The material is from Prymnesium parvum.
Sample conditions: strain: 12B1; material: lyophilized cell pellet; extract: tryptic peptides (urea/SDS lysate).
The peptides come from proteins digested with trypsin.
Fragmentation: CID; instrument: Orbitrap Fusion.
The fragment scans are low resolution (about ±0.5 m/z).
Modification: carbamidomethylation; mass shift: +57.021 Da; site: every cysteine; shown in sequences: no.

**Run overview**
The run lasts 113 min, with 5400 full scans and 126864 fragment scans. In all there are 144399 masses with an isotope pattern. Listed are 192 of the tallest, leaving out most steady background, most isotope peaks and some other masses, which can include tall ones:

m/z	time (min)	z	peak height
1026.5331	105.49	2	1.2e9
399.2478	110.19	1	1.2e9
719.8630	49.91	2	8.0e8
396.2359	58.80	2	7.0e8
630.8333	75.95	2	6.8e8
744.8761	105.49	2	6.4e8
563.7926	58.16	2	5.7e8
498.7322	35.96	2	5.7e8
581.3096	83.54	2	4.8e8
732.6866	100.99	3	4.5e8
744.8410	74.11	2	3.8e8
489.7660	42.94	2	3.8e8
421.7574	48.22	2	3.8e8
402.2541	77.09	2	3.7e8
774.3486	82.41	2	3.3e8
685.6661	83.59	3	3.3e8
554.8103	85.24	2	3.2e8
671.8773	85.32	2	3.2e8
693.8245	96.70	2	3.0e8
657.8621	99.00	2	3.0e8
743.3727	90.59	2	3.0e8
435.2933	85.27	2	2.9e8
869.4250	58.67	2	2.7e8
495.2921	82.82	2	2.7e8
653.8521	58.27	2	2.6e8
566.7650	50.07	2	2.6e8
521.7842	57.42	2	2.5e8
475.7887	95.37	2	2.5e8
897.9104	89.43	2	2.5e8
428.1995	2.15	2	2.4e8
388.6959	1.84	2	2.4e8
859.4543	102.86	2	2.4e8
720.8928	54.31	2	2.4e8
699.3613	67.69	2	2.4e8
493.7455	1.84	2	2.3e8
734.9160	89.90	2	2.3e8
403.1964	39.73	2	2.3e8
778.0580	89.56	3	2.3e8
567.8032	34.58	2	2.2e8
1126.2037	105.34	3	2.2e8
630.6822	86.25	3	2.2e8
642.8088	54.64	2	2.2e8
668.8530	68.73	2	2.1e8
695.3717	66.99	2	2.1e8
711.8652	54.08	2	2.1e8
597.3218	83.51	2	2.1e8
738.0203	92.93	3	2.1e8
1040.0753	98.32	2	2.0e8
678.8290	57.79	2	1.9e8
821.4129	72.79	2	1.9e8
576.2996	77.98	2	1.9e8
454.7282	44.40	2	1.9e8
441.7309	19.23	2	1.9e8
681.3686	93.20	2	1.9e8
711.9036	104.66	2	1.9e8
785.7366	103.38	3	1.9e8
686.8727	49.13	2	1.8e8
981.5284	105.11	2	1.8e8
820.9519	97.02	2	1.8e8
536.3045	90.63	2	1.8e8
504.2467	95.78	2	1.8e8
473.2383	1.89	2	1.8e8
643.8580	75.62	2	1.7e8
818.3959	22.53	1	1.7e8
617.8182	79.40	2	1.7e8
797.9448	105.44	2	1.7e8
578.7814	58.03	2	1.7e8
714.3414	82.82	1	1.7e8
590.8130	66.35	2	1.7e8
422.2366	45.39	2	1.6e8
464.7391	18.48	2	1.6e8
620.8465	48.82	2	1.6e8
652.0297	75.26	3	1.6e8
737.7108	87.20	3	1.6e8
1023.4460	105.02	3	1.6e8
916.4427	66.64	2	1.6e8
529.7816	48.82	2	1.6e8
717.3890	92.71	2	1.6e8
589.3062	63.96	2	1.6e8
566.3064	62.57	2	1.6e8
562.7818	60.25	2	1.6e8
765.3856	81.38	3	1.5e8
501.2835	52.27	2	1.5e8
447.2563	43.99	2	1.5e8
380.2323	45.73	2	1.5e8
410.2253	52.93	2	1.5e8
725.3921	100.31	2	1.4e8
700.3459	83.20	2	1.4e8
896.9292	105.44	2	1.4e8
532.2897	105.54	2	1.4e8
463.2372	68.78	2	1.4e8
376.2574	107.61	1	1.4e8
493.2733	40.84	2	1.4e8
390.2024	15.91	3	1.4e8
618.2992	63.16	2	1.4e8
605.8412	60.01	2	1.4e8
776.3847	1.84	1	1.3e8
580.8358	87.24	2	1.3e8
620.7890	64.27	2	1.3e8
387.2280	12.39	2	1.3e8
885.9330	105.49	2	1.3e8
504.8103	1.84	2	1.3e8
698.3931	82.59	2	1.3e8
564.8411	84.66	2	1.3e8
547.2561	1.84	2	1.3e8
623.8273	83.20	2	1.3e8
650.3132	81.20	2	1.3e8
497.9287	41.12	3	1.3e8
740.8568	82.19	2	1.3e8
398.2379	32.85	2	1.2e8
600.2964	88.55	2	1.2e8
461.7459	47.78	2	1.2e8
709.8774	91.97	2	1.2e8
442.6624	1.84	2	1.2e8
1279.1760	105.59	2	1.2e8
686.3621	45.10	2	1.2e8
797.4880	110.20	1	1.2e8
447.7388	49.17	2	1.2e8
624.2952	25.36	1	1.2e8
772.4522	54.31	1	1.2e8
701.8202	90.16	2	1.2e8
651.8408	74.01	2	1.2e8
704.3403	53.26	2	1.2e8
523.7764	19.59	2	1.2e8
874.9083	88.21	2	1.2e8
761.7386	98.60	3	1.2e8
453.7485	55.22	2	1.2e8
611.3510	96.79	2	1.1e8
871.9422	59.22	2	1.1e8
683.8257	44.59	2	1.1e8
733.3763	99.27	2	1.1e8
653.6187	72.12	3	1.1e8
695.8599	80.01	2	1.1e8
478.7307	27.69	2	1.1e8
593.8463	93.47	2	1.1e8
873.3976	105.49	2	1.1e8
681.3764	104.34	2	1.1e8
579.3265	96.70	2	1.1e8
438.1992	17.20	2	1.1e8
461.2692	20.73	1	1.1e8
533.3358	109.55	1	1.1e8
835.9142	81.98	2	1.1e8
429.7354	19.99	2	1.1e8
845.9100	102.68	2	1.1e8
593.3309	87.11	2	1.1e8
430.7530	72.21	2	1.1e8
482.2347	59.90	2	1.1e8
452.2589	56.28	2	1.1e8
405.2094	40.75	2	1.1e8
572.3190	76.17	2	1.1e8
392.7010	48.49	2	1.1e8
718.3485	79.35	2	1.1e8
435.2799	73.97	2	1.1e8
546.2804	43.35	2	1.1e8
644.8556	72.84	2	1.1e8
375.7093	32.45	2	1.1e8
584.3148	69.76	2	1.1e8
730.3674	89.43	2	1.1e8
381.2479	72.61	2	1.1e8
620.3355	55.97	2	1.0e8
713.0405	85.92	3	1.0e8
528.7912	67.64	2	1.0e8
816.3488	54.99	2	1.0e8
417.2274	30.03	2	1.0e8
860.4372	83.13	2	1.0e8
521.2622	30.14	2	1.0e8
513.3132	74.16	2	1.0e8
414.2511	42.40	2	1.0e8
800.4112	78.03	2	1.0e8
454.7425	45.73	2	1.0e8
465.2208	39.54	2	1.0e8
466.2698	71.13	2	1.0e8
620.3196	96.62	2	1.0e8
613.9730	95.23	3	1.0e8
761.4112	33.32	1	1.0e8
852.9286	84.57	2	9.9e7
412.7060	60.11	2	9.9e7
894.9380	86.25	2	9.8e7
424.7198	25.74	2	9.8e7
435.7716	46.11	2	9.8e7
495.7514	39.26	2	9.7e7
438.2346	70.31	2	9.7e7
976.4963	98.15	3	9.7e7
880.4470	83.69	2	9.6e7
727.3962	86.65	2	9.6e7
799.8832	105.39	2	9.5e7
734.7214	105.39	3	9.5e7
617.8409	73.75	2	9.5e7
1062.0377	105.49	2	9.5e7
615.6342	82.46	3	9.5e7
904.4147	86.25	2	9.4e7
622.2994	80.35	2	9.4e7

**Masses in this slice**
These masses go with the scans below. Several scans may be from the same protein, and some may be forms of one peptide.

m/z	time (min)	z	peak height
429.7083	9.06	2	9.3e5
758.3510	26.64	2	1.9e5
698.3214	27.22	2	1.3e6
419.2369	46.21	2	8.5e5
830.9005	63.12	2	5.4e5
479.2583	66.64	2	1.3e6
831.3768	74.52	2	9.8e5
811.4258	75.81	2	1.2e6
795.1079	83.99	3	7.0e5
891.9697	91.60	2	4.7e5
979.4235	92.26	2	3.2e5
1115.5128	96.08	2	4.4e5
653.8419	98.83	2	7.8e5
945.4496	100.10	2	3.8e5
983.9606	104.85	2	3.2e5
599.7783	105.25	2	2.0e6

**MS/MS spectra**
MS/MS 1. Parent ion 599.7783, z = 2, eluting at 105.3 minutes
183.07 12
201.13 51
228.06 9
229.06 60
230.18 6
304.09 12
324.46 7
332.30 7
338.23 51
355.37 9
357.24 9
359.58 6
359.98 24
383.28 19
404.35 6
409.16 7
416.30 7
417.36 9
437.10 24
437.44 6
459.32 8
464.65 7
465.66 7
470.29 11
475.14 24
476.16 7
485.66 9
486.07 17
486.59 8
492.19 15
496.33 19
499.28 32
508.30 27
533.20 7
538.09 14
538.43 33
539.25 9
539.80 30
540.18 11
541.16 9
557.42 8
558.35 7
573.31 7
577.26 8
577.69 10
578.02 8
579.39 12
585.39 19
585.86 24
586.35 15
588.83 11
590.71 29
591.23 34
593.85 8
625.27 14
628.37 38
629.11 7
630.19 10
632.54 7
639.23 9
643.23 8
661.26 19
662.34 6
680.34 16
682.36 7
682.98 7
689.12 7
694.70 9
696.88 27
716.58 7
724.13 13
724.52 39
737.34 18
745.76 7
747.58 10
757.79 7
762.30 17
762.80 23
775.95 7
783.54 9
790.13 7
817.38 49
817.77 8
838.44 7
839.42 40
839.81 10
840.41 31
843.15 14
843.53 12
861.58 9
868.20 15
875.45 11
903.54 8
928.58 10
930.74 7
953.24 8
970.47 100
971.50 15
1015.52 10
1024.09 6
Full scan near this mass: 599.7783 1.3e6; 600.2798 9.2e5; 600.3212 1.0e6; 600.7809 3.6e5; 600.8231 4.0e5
Likeliest peptide: DLMDWTVYR (0.99)
Source protein: NADH dehydrogenase [ubiquinone] 1 beta subcomplex subunit 9 (AB1Y20_005085, A0AB34J5I7)
Peak annotations: 338.23: y_2, 437.10: y_3, 538.43: y_4, 724.52: y_5, 839.42: y_6, 970.47: y_7, 229.06: b_2, 359.98: b_3, 475.14: b_4, 661.26: b_5, 762.30: b_6, 861.58: b_7, 643.23: b_5-18, 201.13: a_2, 332.30: a_3, 590.71: parent-18^2, 476.16: b_4+i, 539.25: y_4+i, 662.34: b_5+i, 971.50: y_7+i

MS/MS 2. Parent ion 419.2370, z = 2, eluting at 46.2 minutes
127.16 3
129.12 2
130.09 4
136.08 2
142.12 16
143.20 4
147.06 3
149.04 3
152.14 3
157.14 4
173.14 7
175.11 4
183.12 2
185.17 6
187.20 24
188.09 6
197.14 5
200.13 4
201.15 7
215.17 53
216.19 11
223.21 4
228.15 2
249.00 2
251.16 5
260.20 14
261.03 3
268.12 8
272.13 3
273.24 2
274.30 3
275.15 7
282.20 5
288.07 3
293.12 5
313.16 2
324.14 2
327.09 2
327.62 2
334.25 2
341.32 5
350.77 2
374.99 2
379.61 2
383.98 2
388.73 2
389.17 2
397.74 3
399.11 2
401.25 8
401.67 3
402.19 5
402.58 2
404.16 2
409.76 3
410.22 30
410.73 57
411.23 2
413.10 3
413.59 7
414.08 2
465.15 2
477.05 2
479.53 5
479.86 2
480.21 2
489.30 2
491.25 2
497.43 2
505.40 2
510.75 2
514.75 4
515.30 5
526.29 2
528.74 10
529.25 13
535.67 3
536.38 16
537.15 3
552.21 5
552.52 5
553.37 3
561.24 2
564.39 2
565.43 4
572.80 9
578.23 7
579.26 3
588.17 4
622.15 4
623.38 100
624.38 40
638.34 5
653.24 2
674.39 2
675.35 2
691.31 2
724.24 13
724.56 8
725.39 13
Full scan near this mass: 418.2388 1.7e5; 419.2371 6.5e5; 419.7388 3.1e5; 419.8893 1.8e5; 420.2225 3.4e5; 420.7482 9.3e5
Likeliest peptide: ITAYELK (0.99)
Source protein: Fibronectin type-III domain-containing protein (AB1Y20_019659, A0AB34JV90)
Peak annotations: 147.06: y_1, 260.20: y_2, 389.17: y_3, 623.38: y_5, 724.24: y_6, 215.17: b_2, 578.23: b_5, 129.12: y_1-18, 130.09: y_1-17, 197.14: b_2-18, 187.20: a_2, 410.73: parent-18^2, 136.08: immonium Y, 579.26: b_5+i, 624.38: y_5+i

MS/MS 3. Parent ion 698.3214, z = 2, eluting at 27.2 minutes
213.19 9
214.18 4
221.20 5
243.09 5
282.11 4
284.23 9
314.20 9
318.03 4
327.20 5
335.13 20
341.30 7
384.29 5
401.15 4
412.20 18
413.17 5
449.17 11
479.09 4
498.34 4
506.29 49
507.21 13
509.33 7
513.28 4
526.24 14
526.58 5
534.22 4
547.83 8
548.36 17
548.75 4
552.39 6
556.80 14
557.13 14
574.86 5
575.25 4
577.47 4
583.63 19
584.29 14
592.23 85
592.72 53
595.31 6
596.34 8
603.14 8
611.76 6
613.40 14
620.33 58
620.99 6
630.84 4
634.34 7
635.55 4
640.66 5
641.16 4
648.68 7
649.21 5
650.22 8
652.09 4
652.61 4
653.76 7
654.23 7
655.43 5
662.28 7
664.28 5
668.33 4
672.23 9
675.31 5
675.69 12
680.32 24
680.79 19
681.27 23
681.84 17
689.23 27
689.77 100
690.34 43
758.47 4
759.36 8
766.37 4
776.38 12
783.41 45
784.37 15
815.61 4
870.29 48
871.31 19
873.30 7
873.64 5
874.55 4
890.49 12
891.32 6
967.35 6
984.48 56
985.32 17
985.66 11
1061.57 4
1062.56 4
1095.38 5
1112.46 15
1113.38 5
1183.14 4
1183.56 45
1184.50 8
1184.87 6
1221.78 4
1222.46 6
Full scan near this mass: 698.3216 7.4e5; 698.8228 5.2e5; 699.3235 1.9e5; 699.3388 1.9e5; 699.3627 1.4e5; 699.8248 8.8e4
Likeliest peptide: VIAQNSYNGNCR (0.99)
Source protein: Fibronectin type-III domain-containing protein (AB1Y20_019659, A0AB34JV90)
Peak annotations: 335.13: y_2, 449.17: y_3, 506.29: y_4, 620.33: y_5, 783.41: y_6, 870.29: y_7, 984.48: y_8, 1112.46: y_9, 557.13: y_9^2, 1183.56: y_10, 592.23: y_10^2, 213.19: b_2, 284.23: b_3, 412.20: b_4, 526.24: b_5, 613.40: b_6, 776.38: b_7, 890.49: b_8, 1061.57: b_10, 766.37: y_6-17, 547.83: y_9-18^2, 509.33: b_5-17, 595.31: b_6-18, 596.34: b_6-17, 758.47: b_7-18, 759.36: b_7-17, 384.29: a_4, 498.34: a_5, 689.77: parent-18^2, 413.17: b_4+i, 507.21: y_4+i, 784.37: y_6+i, 871.31: y_7+i, 891.32: b_8+i, 985.32: y_8+i, 1113.38: y_9+i, 1184.50: y_10+i

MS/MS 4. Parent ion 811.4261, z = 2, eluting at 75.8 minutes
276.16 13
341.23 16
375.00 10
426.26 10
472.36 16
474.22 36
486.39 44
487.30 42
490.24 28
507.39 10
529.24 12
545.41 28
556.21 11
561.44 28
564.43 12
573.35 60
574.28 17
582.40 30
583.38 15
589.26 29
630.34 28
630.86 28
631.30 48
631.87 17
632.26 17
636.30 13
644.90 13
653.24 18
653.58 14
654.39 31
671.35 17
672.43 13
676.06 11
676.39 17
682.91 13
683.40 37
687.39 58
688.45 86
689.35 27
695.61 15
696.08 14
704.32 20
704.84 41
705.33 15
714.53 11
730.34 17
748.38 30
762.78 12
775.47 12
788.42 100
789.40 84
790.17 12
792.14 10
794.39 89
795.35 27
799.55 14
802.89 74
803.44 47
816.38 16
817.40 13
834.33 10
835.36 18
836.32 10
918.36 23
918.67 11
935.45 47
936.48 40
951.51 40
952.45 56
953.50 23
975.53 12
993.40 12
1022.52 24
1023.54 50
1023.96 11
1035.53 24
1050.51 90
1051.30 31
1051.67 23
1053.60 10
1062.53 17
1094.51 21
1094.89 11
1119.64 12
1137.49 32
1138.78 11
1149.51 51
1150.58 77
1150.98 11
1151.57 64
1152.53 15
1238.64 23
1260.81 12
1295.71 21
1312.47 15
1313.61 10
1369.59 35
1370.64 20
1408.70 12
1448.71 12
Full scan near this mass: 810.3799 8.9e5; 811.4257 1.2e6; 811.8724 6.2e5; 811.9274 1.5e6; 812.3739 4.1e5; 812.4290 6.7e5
Likeliest peptide: LTLGSGAAYTGGSPITR (0.99)
Source protein: Fibronectin type-III domain-containing protein (AB1Y20_019659, A0AB34JV90)
Peak annotations: 276.16: y_2, 486.39: y_4, 573.35: y_5, 630.34: y_6, 687.39: y_7, 788.42: y_8, 951.51: y_9, 1022.52: y_10, 1150.58: y_12, 704.84: y_15^2, 472.36: b_5, 529.24: b_6, 671.35: b_8, 935.45: b_10, 582.40: b_7-18, 816.38: b_9-18, 802.89: parent-18^2, 574.28: y_5+i, 583.38: b_7-18+i

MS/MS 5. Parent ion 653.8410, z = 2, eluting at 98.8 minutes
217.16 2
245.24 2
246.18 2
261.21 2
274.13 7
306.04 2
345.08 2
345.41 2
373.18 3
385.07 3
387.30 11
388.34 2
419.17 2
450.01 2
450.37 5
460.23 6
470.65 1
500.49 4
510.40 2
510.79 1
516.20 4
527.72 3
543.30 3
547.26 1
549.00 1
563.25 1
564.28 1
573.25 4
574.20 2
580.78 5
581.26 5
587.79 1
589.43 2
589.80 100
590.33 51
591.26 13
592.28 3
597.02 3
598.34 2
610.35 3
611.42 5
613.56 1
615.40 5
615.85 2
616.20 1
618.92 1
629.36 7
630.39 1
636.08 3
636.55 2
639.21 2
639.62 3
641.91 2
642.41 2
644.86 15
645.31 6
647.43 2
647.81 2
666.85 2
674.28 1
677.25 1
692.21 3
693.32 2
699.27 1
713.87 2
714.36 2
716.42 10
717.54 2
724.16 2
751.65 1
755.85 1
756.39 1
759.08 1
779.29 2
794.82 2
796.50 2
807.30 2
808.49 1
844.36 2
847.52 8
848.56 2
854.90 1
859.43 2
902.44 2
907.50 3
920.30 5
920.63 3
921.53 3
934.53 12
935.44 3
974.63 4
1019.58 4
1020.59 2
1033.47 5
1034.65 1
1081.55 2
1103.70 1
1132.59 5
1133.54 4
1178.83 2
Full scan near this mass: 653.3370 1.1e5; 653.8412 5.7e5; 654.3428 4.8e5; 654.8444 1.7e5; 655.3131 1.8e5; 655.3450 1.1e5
Likeliest peptide: GAPFSMTDIIVR (0.99)
Source protein: Fibronectin type-III domain-containing protein (AB1Y20_019659, A0AB34JV90)
Peak annotations: 274.13: y_2, 387.30: y_3, 500.49: y_4, 615.40: y_5, 716.42: y_6, 847.52: y_7, 934.53: y_8, 1081.55: y_9, 589.80: y_10^2, 373.18: b_4, 460.23: b_5, 807.30: b_8, 1033.47: b_10, 1132.59: b_11, 598.34: y_5-17, 573.25: b_6-18, 902.44: b_9-18, 644.86: parent-18^2, 388.34: y_3+i, 574.20: b_6-18+i, 717.54: y_6+i, 808.49: b_8+i, 848.56: y_7+i, 935.44: y_8+i, 1034.65: b_10+i, 1133.54: b_11+i

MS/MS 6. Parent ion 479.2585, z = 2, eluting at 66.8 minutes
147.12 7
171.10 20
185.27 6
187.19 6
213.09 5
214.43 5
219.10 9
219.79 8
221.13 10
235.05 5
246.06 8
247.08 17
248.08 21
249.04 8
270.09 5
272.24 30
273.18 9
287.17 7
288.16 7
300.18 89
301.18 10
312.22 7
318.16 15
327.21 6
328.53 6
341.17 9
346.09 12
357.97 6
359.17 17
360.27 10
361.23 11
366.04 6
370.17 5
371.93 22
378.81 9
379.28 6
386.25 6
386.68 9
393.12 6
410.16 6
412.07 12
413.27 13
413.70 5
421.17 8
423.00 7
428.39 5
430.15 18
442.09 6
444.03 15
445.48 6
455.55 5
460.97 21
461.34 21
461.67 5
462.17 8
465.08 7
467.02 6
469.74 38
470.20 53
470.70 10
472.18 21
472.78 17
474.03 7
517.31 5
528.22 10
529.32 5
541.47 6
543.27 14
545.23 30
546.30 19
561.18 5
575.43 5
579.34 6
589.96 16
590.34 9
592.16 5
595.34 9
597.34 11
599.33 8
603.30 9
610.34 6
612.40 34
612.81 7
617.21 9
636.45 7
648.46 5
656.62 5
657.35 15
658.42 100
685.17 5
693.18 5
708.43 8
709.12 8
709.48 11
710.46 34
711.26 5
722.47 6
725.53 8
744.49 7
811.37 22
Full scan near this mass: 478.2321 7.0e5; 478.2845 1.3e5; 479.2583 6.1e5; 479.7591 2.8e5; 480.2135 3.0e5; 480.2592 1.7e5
Likeliest peptide: IWLDAPSR (0.98)
Source protein: Tyrosine-protein kinase ephrin type A/B receptor-like domain-containing protein (AB1Y20_000854, A0AB34K6J3)
Peak annotations: 359.17: y_3, 430.15: y_4, 545.23: y_5, 658.42: y_6, 300.18: b_2, 413.27: b_3, 528.22: b_4, 599.33: b_5, 341.17: y_3-18, 272.24: a_2, 470.20: parent-18^2

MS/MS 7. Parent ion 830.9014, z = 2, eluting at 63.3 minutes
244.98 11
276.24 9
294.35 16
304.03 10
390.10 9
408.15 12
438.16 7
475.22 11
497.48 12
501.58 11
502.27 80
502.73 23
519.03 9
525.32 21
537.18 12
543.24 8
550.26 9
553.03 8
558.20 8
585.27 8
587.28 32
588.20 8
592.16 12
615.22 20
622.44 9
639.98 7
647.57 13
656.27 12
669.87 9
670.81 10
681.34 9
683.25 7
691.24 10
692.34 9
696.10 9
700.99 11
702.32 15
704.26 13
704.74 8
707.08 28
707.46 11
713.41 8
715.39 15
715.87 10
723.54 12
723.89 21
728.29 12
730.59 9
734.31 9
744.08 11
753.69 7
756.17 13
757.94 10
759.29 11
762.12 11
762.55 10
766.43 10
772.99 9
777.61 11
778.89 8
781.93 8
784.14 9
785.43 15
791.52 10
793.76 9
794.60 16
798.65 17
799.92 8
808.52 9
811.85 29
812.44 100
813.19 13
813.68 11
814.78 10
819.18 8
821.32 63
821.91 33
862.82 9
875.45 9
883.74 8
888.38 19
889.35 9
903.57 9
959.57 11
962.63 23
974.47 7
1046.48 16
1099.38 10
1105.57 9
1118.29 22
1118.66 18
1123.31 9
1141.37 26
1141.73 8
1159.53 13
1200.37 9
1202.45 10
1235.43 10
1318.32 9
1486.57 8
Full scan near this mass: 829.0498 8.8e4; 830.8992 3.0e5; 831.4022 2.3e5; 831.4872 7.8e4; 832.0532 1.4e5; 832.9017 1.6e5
Likeliest peptide: TIQTVDDDASLPTER (0.99)
Source protein: THO complex subunit 2 (AB1Y20_019144, A0AB34JRK9)
Peak annotations: 304.03: y_2, 502.27: y_4, 615.22: y_5, 702.32: y_6, 723.89: y_13^2, 543.24: b_5, 1046.48: b_10, 1159.53: b_11, 525.32: b_5-18, 888.38: y_8 or b_8, 821.91: parent-18^2

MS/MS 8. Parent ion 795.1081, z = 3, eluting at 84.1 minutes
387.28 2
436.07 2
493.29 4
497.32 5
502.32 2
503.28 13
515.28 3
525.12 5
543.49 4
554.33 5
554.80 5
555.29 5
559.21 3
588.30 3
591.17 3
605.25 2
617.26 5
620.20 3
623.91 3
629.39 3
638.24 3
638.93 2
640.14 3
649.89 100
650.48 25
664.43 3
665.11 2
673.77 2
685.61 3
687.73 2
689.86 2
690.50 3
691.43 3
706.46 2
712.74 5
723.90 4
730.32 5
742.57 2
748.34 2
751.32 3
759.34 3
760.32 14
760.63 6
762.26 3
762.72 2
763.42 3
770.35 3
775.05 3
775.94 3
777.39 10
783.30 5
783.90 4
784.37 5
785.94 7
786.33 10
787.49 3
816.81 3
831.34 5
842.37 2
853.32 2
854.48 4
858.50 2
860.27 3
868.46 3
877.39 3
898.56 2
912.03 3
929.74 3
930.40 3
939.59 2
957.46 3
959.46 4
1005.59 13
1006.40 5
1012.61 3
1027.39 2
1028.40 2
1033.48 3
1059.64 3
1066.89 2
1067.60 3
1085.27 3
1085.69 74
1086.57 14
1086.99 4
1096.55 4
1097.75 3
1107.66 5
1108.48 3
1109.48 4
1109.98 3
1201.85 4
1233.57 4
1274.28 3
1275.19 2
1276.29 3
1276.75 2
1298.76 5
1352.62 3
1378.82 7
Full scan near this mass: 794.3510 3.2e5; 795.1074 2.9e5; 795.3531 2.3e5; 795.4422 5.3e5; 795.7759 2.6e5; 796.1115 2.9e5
Likeliest peptide: SLTTSASKPLVPPVPNTAQVTFK (0.90)
Source protein: Fibronectin type-III domain-containing protein (AB1Y20_019659, A0AB34JV90)
Peak annotations: 1005.59: y_9, 503.28: y_9^2, 1201.85: y_11, 1298.76: y_12, 649.89: y_12^2, 1085.69: b_11, 1378.82: b_14, 777.39: y_7-17, 760.32: y_22-18^3, 786.33: b_16-18^2, 1006.40: y_9+i, 1086.57: b_11+i

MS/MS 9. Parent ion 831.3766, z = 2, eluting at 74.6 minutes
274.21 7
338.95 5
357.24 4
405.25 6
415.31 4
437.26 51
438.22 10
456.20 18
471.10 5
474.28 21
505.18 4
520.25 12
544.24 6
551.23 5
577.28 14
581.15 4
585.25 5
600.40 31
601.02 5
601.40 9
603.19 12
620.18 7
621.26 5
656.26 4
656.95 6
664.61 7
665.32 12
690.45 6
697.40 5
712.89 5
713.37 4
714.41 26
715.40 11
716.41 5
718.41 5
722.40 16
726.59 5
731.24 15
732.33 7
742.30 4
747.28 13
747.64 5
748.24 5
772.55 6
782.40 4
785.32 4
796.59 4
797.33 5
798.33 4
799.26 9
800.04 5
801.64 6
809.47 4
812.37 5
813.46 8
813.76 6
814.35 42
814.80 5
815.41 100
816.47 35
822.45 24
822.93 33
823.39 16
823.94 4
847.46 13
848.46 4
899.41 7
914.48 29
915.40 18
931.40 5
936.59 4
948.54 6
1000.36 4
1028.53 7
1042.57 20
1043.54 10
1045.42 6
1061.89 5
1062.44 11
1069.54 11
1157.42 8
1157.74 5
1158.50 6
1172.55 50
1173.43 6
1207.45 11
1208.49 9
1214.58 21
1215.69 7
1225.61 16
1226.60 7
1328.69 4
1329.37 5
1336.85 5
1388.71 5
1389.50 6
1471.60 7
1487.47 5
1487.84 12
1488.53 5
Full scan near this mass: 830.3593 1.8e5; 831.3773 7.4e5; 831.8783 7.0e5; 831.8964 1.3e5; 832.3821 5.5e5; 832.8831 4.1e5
Likeliest peptide: AFDNGDQVTNYYVR (0.99)
Source protein: Fibronectin type-III domain-containing protein (AB1Y20_019659, A0AB34JV90)
Peak annotations: 274.21: y_2, 437.26: y_3, 600.40: y_4, 714.41: y_5, 815.41: y_6, 914.48: y_7, 1042.57: y_8, 1214.58: y_10, 1328.69: y_11, 722.40: y_12^2, 505.18: b_5, 620.18: b_6, 847.46: b_8, 948.54: b_9, 1062.44: b_10, 1225.61: b_11, 1388.71: b_12, 697.40: y_5-17, 797.33: y_6-18, 603.19: b_6-17, 731.24: b_7-17, 931.40: b_9-17, 1045.42: b_10-17, 1207.45: b_11-18, 822.45: parent-18^2, 438.22: y_3+i, 715.40: y_5+i, 732.33: b_7-17+i, 816.47: y_6+i, 848.46: b_8+i, 915.40: y_7+i, 1043.54: y_8+i, 1215.69: y_10+i, 1226.60: b_11+i

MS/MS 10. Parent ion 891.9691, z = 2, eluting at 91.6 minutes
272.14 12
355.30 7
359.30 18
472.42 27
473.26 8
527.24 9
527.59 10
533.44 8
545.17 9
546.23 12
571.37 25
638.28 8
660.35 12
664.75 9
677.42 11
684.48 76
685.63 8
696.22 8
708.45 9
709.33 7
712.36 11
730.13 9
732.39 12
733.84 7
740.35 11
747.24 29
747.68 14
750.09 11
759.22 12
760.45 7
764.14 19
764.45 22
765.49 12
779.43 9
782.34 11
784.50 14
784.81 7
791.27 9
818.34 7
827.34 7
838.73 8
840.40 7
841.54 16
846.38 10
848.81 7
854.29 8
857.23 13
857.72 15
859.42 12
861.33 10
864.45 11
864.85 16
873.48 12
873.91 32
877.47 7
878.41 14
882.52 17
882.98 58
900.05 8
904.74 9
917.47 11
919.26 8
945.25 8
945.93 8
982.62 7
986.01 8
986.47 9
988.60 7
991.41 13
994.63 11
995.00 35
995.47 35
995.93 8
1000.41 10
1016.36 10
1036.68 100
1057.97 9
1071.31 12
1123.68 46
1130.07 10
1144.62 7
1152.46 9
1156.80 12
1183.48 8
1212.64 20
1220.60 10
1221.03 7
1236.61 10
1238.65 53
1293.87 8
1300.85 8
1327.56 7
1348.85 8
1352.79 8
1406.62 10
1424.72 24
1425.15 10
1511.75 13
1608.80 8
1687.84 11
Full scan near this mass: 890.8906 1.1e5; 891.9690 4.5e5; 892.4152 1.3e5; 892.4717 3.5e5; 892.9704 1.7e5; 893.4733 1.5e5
Likeliest peptide: GLCTLDSPPSAIVLSPR (0.99)
Source protein: Pyrroline-5-carboxylate reductase catalytic N-terminal domain-containing protein (AB1Y20_018485, A0AB34JPE5)
Peak annotations: 272.14: y_2, 359.30: y_3, 472.42: y_4, 571.37: y_5, 684.48: y_6, 1036.68: y_10, 1123.68: y_11, 1238.65: y_12, 545.17: b_5, 660.35: b_6, 747.24: b_7, 1212.64: b_12, 1424.72: b_14, 1511.75: b_15, 1608.80: b_16, 1220.60: y_12-18, 527.24: b_5-18, 827.34: b_8-17, 1293.87: b_13-18, 1406.62: b_14-18, 882.98: parent-18^2, 473.26: y_4+i, 685.63: y_6+i

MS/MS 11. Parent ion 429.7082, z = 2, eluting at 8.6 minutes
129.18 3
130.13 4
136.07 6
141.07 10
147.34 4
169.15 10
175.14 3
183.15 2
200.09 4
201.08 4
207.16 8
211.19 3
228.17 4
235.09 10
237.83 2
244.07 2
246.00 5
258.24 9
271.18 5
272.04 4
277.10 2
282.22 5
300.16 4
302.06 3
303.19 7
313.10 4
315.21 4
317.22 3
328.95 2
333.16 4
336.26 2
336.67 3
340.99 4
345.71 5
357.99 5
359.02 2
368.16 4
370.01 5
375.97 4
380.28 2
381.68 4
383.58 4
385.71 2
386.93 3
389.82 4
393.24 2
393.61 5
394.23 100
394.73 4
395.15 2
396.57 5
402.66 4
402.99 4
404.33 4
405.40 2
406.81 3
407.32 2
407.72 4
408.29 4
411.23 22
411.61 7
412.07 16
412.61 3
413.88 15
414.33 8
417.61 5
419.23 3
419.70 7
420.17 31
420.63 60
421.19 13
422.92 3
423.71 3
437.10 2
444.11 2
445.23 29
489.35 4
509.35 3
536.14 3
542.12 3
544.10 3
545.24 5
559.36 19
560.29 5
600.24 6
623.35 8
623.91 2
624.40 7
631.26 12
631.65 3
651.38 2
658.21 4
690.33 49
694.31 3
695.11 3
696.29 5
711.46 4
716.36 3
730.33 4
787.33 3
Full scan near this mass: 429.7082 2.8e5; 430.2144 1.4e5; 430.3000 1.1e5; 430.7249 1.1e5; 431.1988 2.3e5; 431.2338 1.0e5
Likeliest peptide: APMNPGGSK (0.95)
Source protein: NADH dehydrogenase [ubiquinone] 1 beta subcomplex subunit 9 (AB1Y20_005085, A0AB34J5I7)
Peak annotations: 445.23: y_5, 559.36: y_6, 690.33: y_7, 394.23: y_8^2, 169.15: b_2, 300.16: b_3, 130.13: y_1-17, 282.22: b_3-18, 694.31: b_8-18, 141.07: a_2, 420.63: parent-18^2, 560.29: y_6+i

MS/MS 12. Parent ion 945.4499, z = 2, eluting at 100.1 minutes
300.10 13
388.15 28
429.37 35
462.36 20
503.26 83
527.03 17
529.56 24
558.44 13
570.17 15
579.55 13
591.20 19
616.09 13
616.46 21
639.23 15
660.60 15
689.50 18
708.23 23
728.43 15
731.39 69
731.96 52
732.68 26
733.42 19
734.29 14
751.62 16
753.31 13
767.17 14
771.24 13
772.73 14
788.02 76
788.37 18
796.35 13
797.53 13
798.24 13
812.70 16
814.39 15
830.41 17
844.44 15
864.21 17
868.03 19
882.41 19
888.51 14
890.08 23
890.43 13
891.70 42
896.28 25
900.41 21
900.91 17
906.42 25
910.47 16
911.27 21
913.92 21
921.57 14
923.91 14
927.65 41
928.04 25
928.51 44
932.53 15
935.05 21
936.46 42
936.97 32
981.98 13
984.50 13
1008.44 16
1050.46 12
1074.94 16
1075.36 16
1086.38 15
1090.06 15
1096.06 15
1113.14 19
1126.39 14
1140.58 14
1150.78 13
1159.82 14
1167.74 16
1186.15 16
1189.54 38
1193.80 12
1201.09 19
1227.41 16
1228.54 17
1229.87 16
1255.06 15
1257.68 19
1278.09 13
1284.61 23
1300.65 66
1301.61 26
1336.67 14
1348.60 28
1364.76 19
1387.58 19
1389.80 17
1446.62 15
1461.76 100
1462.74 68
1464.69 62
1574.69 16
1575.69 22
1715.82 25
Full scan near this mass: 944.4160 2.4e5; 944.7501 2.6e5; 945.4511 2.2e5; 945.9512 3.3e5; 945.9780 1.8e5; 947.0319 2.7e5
Likeliest peptide: WELPYDNQEVIDNVR (0.99)
Source protein: Fibronectin type-III domain-containing protein (AB1Y20_019659, A0AB34JV90)
Peak annotations: 388.15: y_3, 503.26: y_4, 616.46: y_5, 844.44: y_7, 1364.76: y_11, 1461.76: y_12, 731.39: y_12^2, 1574.69: y_13, 788.02: y_13^2, 429.37: b_3, 689.50: b_5, 1715.82: b_14, 900.41: b_7-18, 936.46: parent-18^2, 1462.74: y_12+i

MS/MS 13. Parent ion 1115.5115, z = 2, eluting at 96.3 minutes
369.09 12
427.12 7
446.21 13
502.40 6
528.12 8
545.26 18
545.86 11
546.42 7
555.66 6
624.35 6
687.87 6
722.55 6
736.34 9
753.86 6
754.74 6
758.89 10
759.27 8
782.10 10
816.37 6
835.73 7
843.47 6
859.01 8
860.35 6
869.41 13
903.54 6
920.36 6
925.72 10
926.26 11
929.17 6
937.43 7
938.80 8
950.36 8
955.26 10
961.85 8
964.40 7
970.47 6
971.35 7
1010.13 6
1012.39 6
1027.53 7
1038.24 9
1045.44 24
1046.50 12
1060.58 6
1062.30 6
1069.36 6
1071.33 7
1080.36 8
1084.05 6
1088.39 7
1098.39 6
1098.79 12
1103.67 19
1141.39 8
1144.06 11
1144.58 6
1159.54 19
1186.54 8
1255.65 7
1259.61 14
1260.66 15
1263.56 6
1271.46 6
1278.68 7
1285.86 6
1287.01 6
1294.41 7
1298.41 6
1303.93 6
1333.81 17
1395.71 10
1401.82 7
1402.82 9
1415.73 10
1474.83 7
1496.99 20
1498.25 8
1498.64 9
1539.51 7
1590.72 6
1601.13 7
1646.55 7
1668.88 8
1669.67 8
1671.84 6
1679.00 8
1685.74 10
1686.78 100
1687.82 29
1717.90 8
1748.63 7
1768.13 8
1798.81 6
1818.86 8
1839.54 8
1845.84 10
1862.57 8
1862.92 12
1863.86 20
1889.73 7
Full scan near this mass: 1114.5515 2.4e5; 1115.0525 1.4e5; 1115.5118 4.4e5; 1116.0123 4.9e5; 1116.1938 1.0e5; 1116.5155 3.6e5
Likeliest peptide: TDNDVPDTLTLNDFDANPPR (0.90)
Source protein: Fibronectin type-III domain-containing protein (AB1Y20_019659, A0AB34JV90)
Peak annotations: 369.09: y_3, 816.37: y_7, 1045.44: y_9, 1259.61: y_11, 1685.74: y_15, 843.47: y_15^2, 950.36: y_17^2, 446.21: b_4, 545.26: b_5, 971.35: b_9, 1027.53: y_9-18, 528.12: b_5-17, 624.35: b_6-18, 1046.50: y_9+i

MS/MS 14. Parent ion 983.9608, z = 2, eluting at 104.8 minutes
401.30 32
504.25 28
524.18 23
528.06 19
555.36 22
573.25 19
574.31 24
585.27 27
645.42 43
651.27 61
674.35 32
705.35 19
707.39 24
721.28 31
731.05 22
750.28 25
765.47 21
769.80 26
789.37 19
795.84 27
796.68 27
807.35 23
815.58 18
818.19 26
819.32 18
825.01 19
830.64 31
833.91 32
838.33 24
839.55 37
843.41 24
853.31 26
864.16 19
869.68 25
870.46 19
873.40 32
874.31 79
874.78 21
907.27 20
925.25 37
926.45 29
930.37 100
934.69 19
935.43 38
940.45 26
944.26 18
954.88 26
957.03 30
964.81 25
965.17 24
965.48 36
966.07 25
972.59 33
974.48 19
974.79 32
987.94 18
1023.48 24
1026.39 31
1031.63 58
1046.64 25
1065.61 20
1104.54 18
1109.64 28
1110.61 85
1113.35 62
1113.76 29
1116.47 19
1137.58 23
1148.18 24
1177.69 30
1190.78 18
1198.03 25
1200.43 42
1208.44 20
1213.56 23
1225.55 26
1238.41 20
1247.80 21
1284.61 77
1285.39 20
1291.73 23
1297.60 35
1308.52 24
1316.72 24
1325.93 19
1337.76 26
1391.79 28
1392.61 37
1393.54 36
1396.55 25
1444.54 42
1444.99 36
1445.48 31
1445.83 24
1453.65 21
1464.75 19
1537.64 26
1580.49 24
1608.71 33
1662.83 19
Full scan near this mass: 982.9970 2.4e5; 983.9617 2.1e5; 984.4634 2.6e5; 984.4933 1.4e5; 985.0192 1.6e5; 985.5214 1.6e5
Likeliest peptide: STVVDQEDDDLVEAYLR (0.90)
Source protein: Tyrosine-protein kinase ephrin type A/B receptor-like domain-containing protein (AB1Y20_000854, A0AB34K6J3)
Peak annotations: 651.27: y_5, 750.28: y_6, 1208.44: y_10, 1337.76: y_11, 940.45: y_16^2, 874.31: b_8, 1104.54: b_10, 1316.72: b_12, 504.25: y_4-18, 1662.83: y_14-17 or b_15-17, 974.79: parent-18^2

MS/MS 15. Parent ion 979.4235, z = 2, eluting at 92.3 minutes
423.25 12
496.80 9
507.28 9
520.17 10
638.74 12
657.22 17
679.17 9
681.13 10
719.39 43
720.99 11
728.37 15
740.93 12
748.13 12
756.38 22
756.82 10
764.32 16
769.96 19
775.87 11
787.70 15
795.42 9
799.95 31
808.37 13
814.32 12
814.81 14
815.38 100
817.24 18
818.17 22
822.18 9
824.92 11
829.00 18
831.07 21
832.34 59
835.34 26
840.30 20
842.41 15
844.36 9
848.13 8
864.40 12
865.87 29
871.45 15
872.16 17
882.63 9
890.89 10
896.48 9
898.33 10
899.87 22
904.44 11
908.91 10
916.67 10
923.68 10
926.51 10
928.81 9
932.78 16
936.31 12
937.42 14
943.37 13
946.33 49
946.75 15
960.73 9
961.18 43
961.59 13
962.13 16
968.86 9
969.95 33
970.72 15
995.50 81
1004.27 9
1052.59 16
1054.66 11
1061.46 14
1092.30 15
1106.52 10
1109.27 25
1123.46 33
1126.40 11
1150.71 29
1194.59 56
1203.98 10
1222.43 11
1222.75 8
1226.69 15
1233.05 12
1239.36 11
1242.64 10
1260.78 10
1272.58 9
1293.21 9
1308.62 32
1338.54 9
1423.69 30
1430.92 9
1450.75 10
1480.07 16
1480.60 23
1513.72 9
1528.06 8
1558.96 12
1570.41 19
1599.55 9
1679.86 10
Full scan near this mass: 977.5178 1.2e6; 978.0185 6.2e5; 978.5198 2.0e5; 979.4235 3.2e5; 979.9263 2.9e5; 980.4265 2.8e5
Likeliest peptide: INCFDNAQYLNDEWR (0.99)
Source protein: Fibronectin type-III domain-containing protein (AB1Y20_019659, A0AB34JV90)
Peak annotations: 719.39: y_5, 832.34: y_6, 995.50: y_7, 1123.46: y_8, 1194.59: y_9, 1308.62: y_10, 1423.69: y_11, 865.87: y_13^2, 764.32: b_6, 835.34: b_7, 1126.40: b_9, 815.38: y_6-17, 1106.52: y_8-17, 507.28: a_4, 969.95: parent-18^2

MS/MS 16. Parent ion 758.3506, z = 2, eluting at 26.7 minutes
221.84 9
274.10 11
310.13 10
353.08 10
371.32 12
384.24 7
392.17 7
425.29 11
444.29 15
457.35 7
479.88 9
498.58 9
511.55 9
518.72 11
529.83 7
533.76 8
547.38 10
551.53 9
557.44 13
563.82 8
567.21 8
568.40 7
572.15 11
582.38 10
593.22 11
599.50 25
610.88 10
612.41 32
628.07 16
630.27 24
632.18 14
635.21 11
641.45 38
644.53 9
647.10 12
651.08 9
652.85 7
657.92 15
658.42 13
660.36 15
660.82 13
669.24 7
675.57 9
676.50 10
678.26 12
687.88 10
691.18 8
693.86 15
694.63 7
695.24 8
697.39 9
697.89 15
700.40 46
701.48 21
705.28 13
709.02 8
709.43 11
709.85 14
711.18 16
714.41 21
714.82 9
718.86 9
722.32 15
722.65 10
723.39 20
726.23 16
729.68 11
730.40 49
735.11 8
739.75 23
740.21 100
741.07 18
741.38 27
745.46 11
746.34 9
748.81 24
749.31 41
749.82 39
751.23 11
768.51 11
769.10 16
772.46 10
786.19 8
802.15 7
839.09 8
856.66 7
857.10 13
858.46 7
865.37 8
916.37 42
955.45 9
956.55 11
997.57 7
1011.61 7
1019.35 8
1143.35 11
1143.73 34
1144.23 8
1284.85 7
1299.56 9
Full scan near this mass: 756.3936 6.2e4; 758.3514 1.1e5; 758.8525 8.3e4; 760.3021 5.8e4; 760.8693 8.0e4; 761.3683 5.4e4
Likeliest peptide: SEGVNLNTASGDHSK (0.99)
Source protein: Fibronectin type-III domain-containing protein (AB1Y20_019659, A0AB34JV90)
Peak annotations: 371.32: y_3, 630.27: y_6, 916.37: y_9, 1143.73: y_11, 1299.56: y_13, 274.10: b_3, 714.41: b_7, 1011.61: y_10-18, 582.38: b_6-18, 697.39: b_7-17, 955.45: b_10-18, 956.55: b_10-17, 858.46: a_9, 749.31: parent-18^2

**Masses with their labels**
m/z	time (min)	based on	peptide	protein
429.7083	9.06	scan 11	APMNPGGSK	NADH dehydrogenase [ubiquinone] 1 beta subcomplex subunit 9 (A0AB34J5I7)
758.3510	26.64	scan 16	SEGVNLNTASGDHSK	Fibronectin type-III domain-containing protein (A0AB34JV90)
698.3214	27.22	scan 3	VIAQNSYNGNCR	Fibronectin type-III domain-containing protein (A0AB34JV90)
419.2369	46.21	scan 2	ITAYELK	Fibronectin type-III domain-containing protein (A0AB34JV90)
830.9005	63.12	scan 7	TIQTVDDDASLPTER	THO complex subunit 2 (A0AB34JRK9)
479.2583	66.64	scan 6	IWLDAPSR	Tyrosine-protein kinase ephrin type A/B receptor-like domain-containing protein (A0AB34K6J3)
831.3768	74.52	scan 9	AFDNGDQVTNYYVR	Fibronectin type-III domain-containing protein (A0AB34JV90)
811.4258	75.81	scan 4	LTLGSGAAYTGGSPITR	Fibronectin type-III domain-containing protein (A0AB34JV90)
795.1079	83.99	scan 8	SLTTSASKPLVPPVPNTAQVTFK	Fibronectin type-III domain-containing protein (A0AB34JV90)
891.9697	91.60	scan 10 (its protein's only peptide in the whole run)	GLCTLDSPPSAIVLSPR	Pyrroline-5-carboxylate reductase catalytic N-terminal domain-containing protein (A0AB34JPE5) (rests on one peptide)
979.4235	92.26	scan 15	INCFDNAQYLNDEWR	Fibronectin type-III domain-containing protein (A0AB34JV90)
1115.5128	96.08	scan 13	TDNDVPDTLTLNDFDANPPR	Fibronectin type-III domain-containing protein (A0AB34JV90)
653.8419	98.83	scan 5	GAPFSMTDIIVR	Fibronectin type-III domain-containing protein (A0AB34JV90)
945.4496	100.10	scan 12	WELPYDNQEVIDNVR	Fibronectin type-III domain-containing protein (A0AB34JV90)
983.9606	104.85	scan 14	STVVDQEDDDLVEAYLR	Tyrosine-protein kinase ephrin type A/B receptor-like domain-containing protein (A0AB34K6J3)
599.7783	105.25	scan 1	DLMDWTVYR	NADH dehydrogenase [ubiquinone] 1 beta subcomplex subunit 9 (A0AB34J5I7)

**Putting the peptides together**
- Scans 1 and 11: 2 peptides of NADH dehydrogenase [ubiquinone] 1 beta subcomplex subunit 9 (AB1Y20_005085, A0AB34J5I7). These scans cover residues 19-27 and 75-83 of its 106 residues.
- Scans 2, 3, 4, 5, 8, 9, 12, 13, 15 and 16: 10 peptides of Fibronectin type-III domain-containing protein (AB1Y20_019659, A0AB34JV90). These scans cover residues 309-320, 389-403, 868-881, 1191-1210, 1229-1235, 1331-1353, 1764-1775, 2081-2097, 2914-2928 and 3257-3271 of its 3334 residues.
- Scans 6 and 14: 2 peptides of Tyrosine-protein kinase ephrin type A/B receptor-like domain-containing protein (AB1Y20_000854, A0AB34K6J3). These scans cover residues 521-528 and 2389-2405 of its 2420 residues.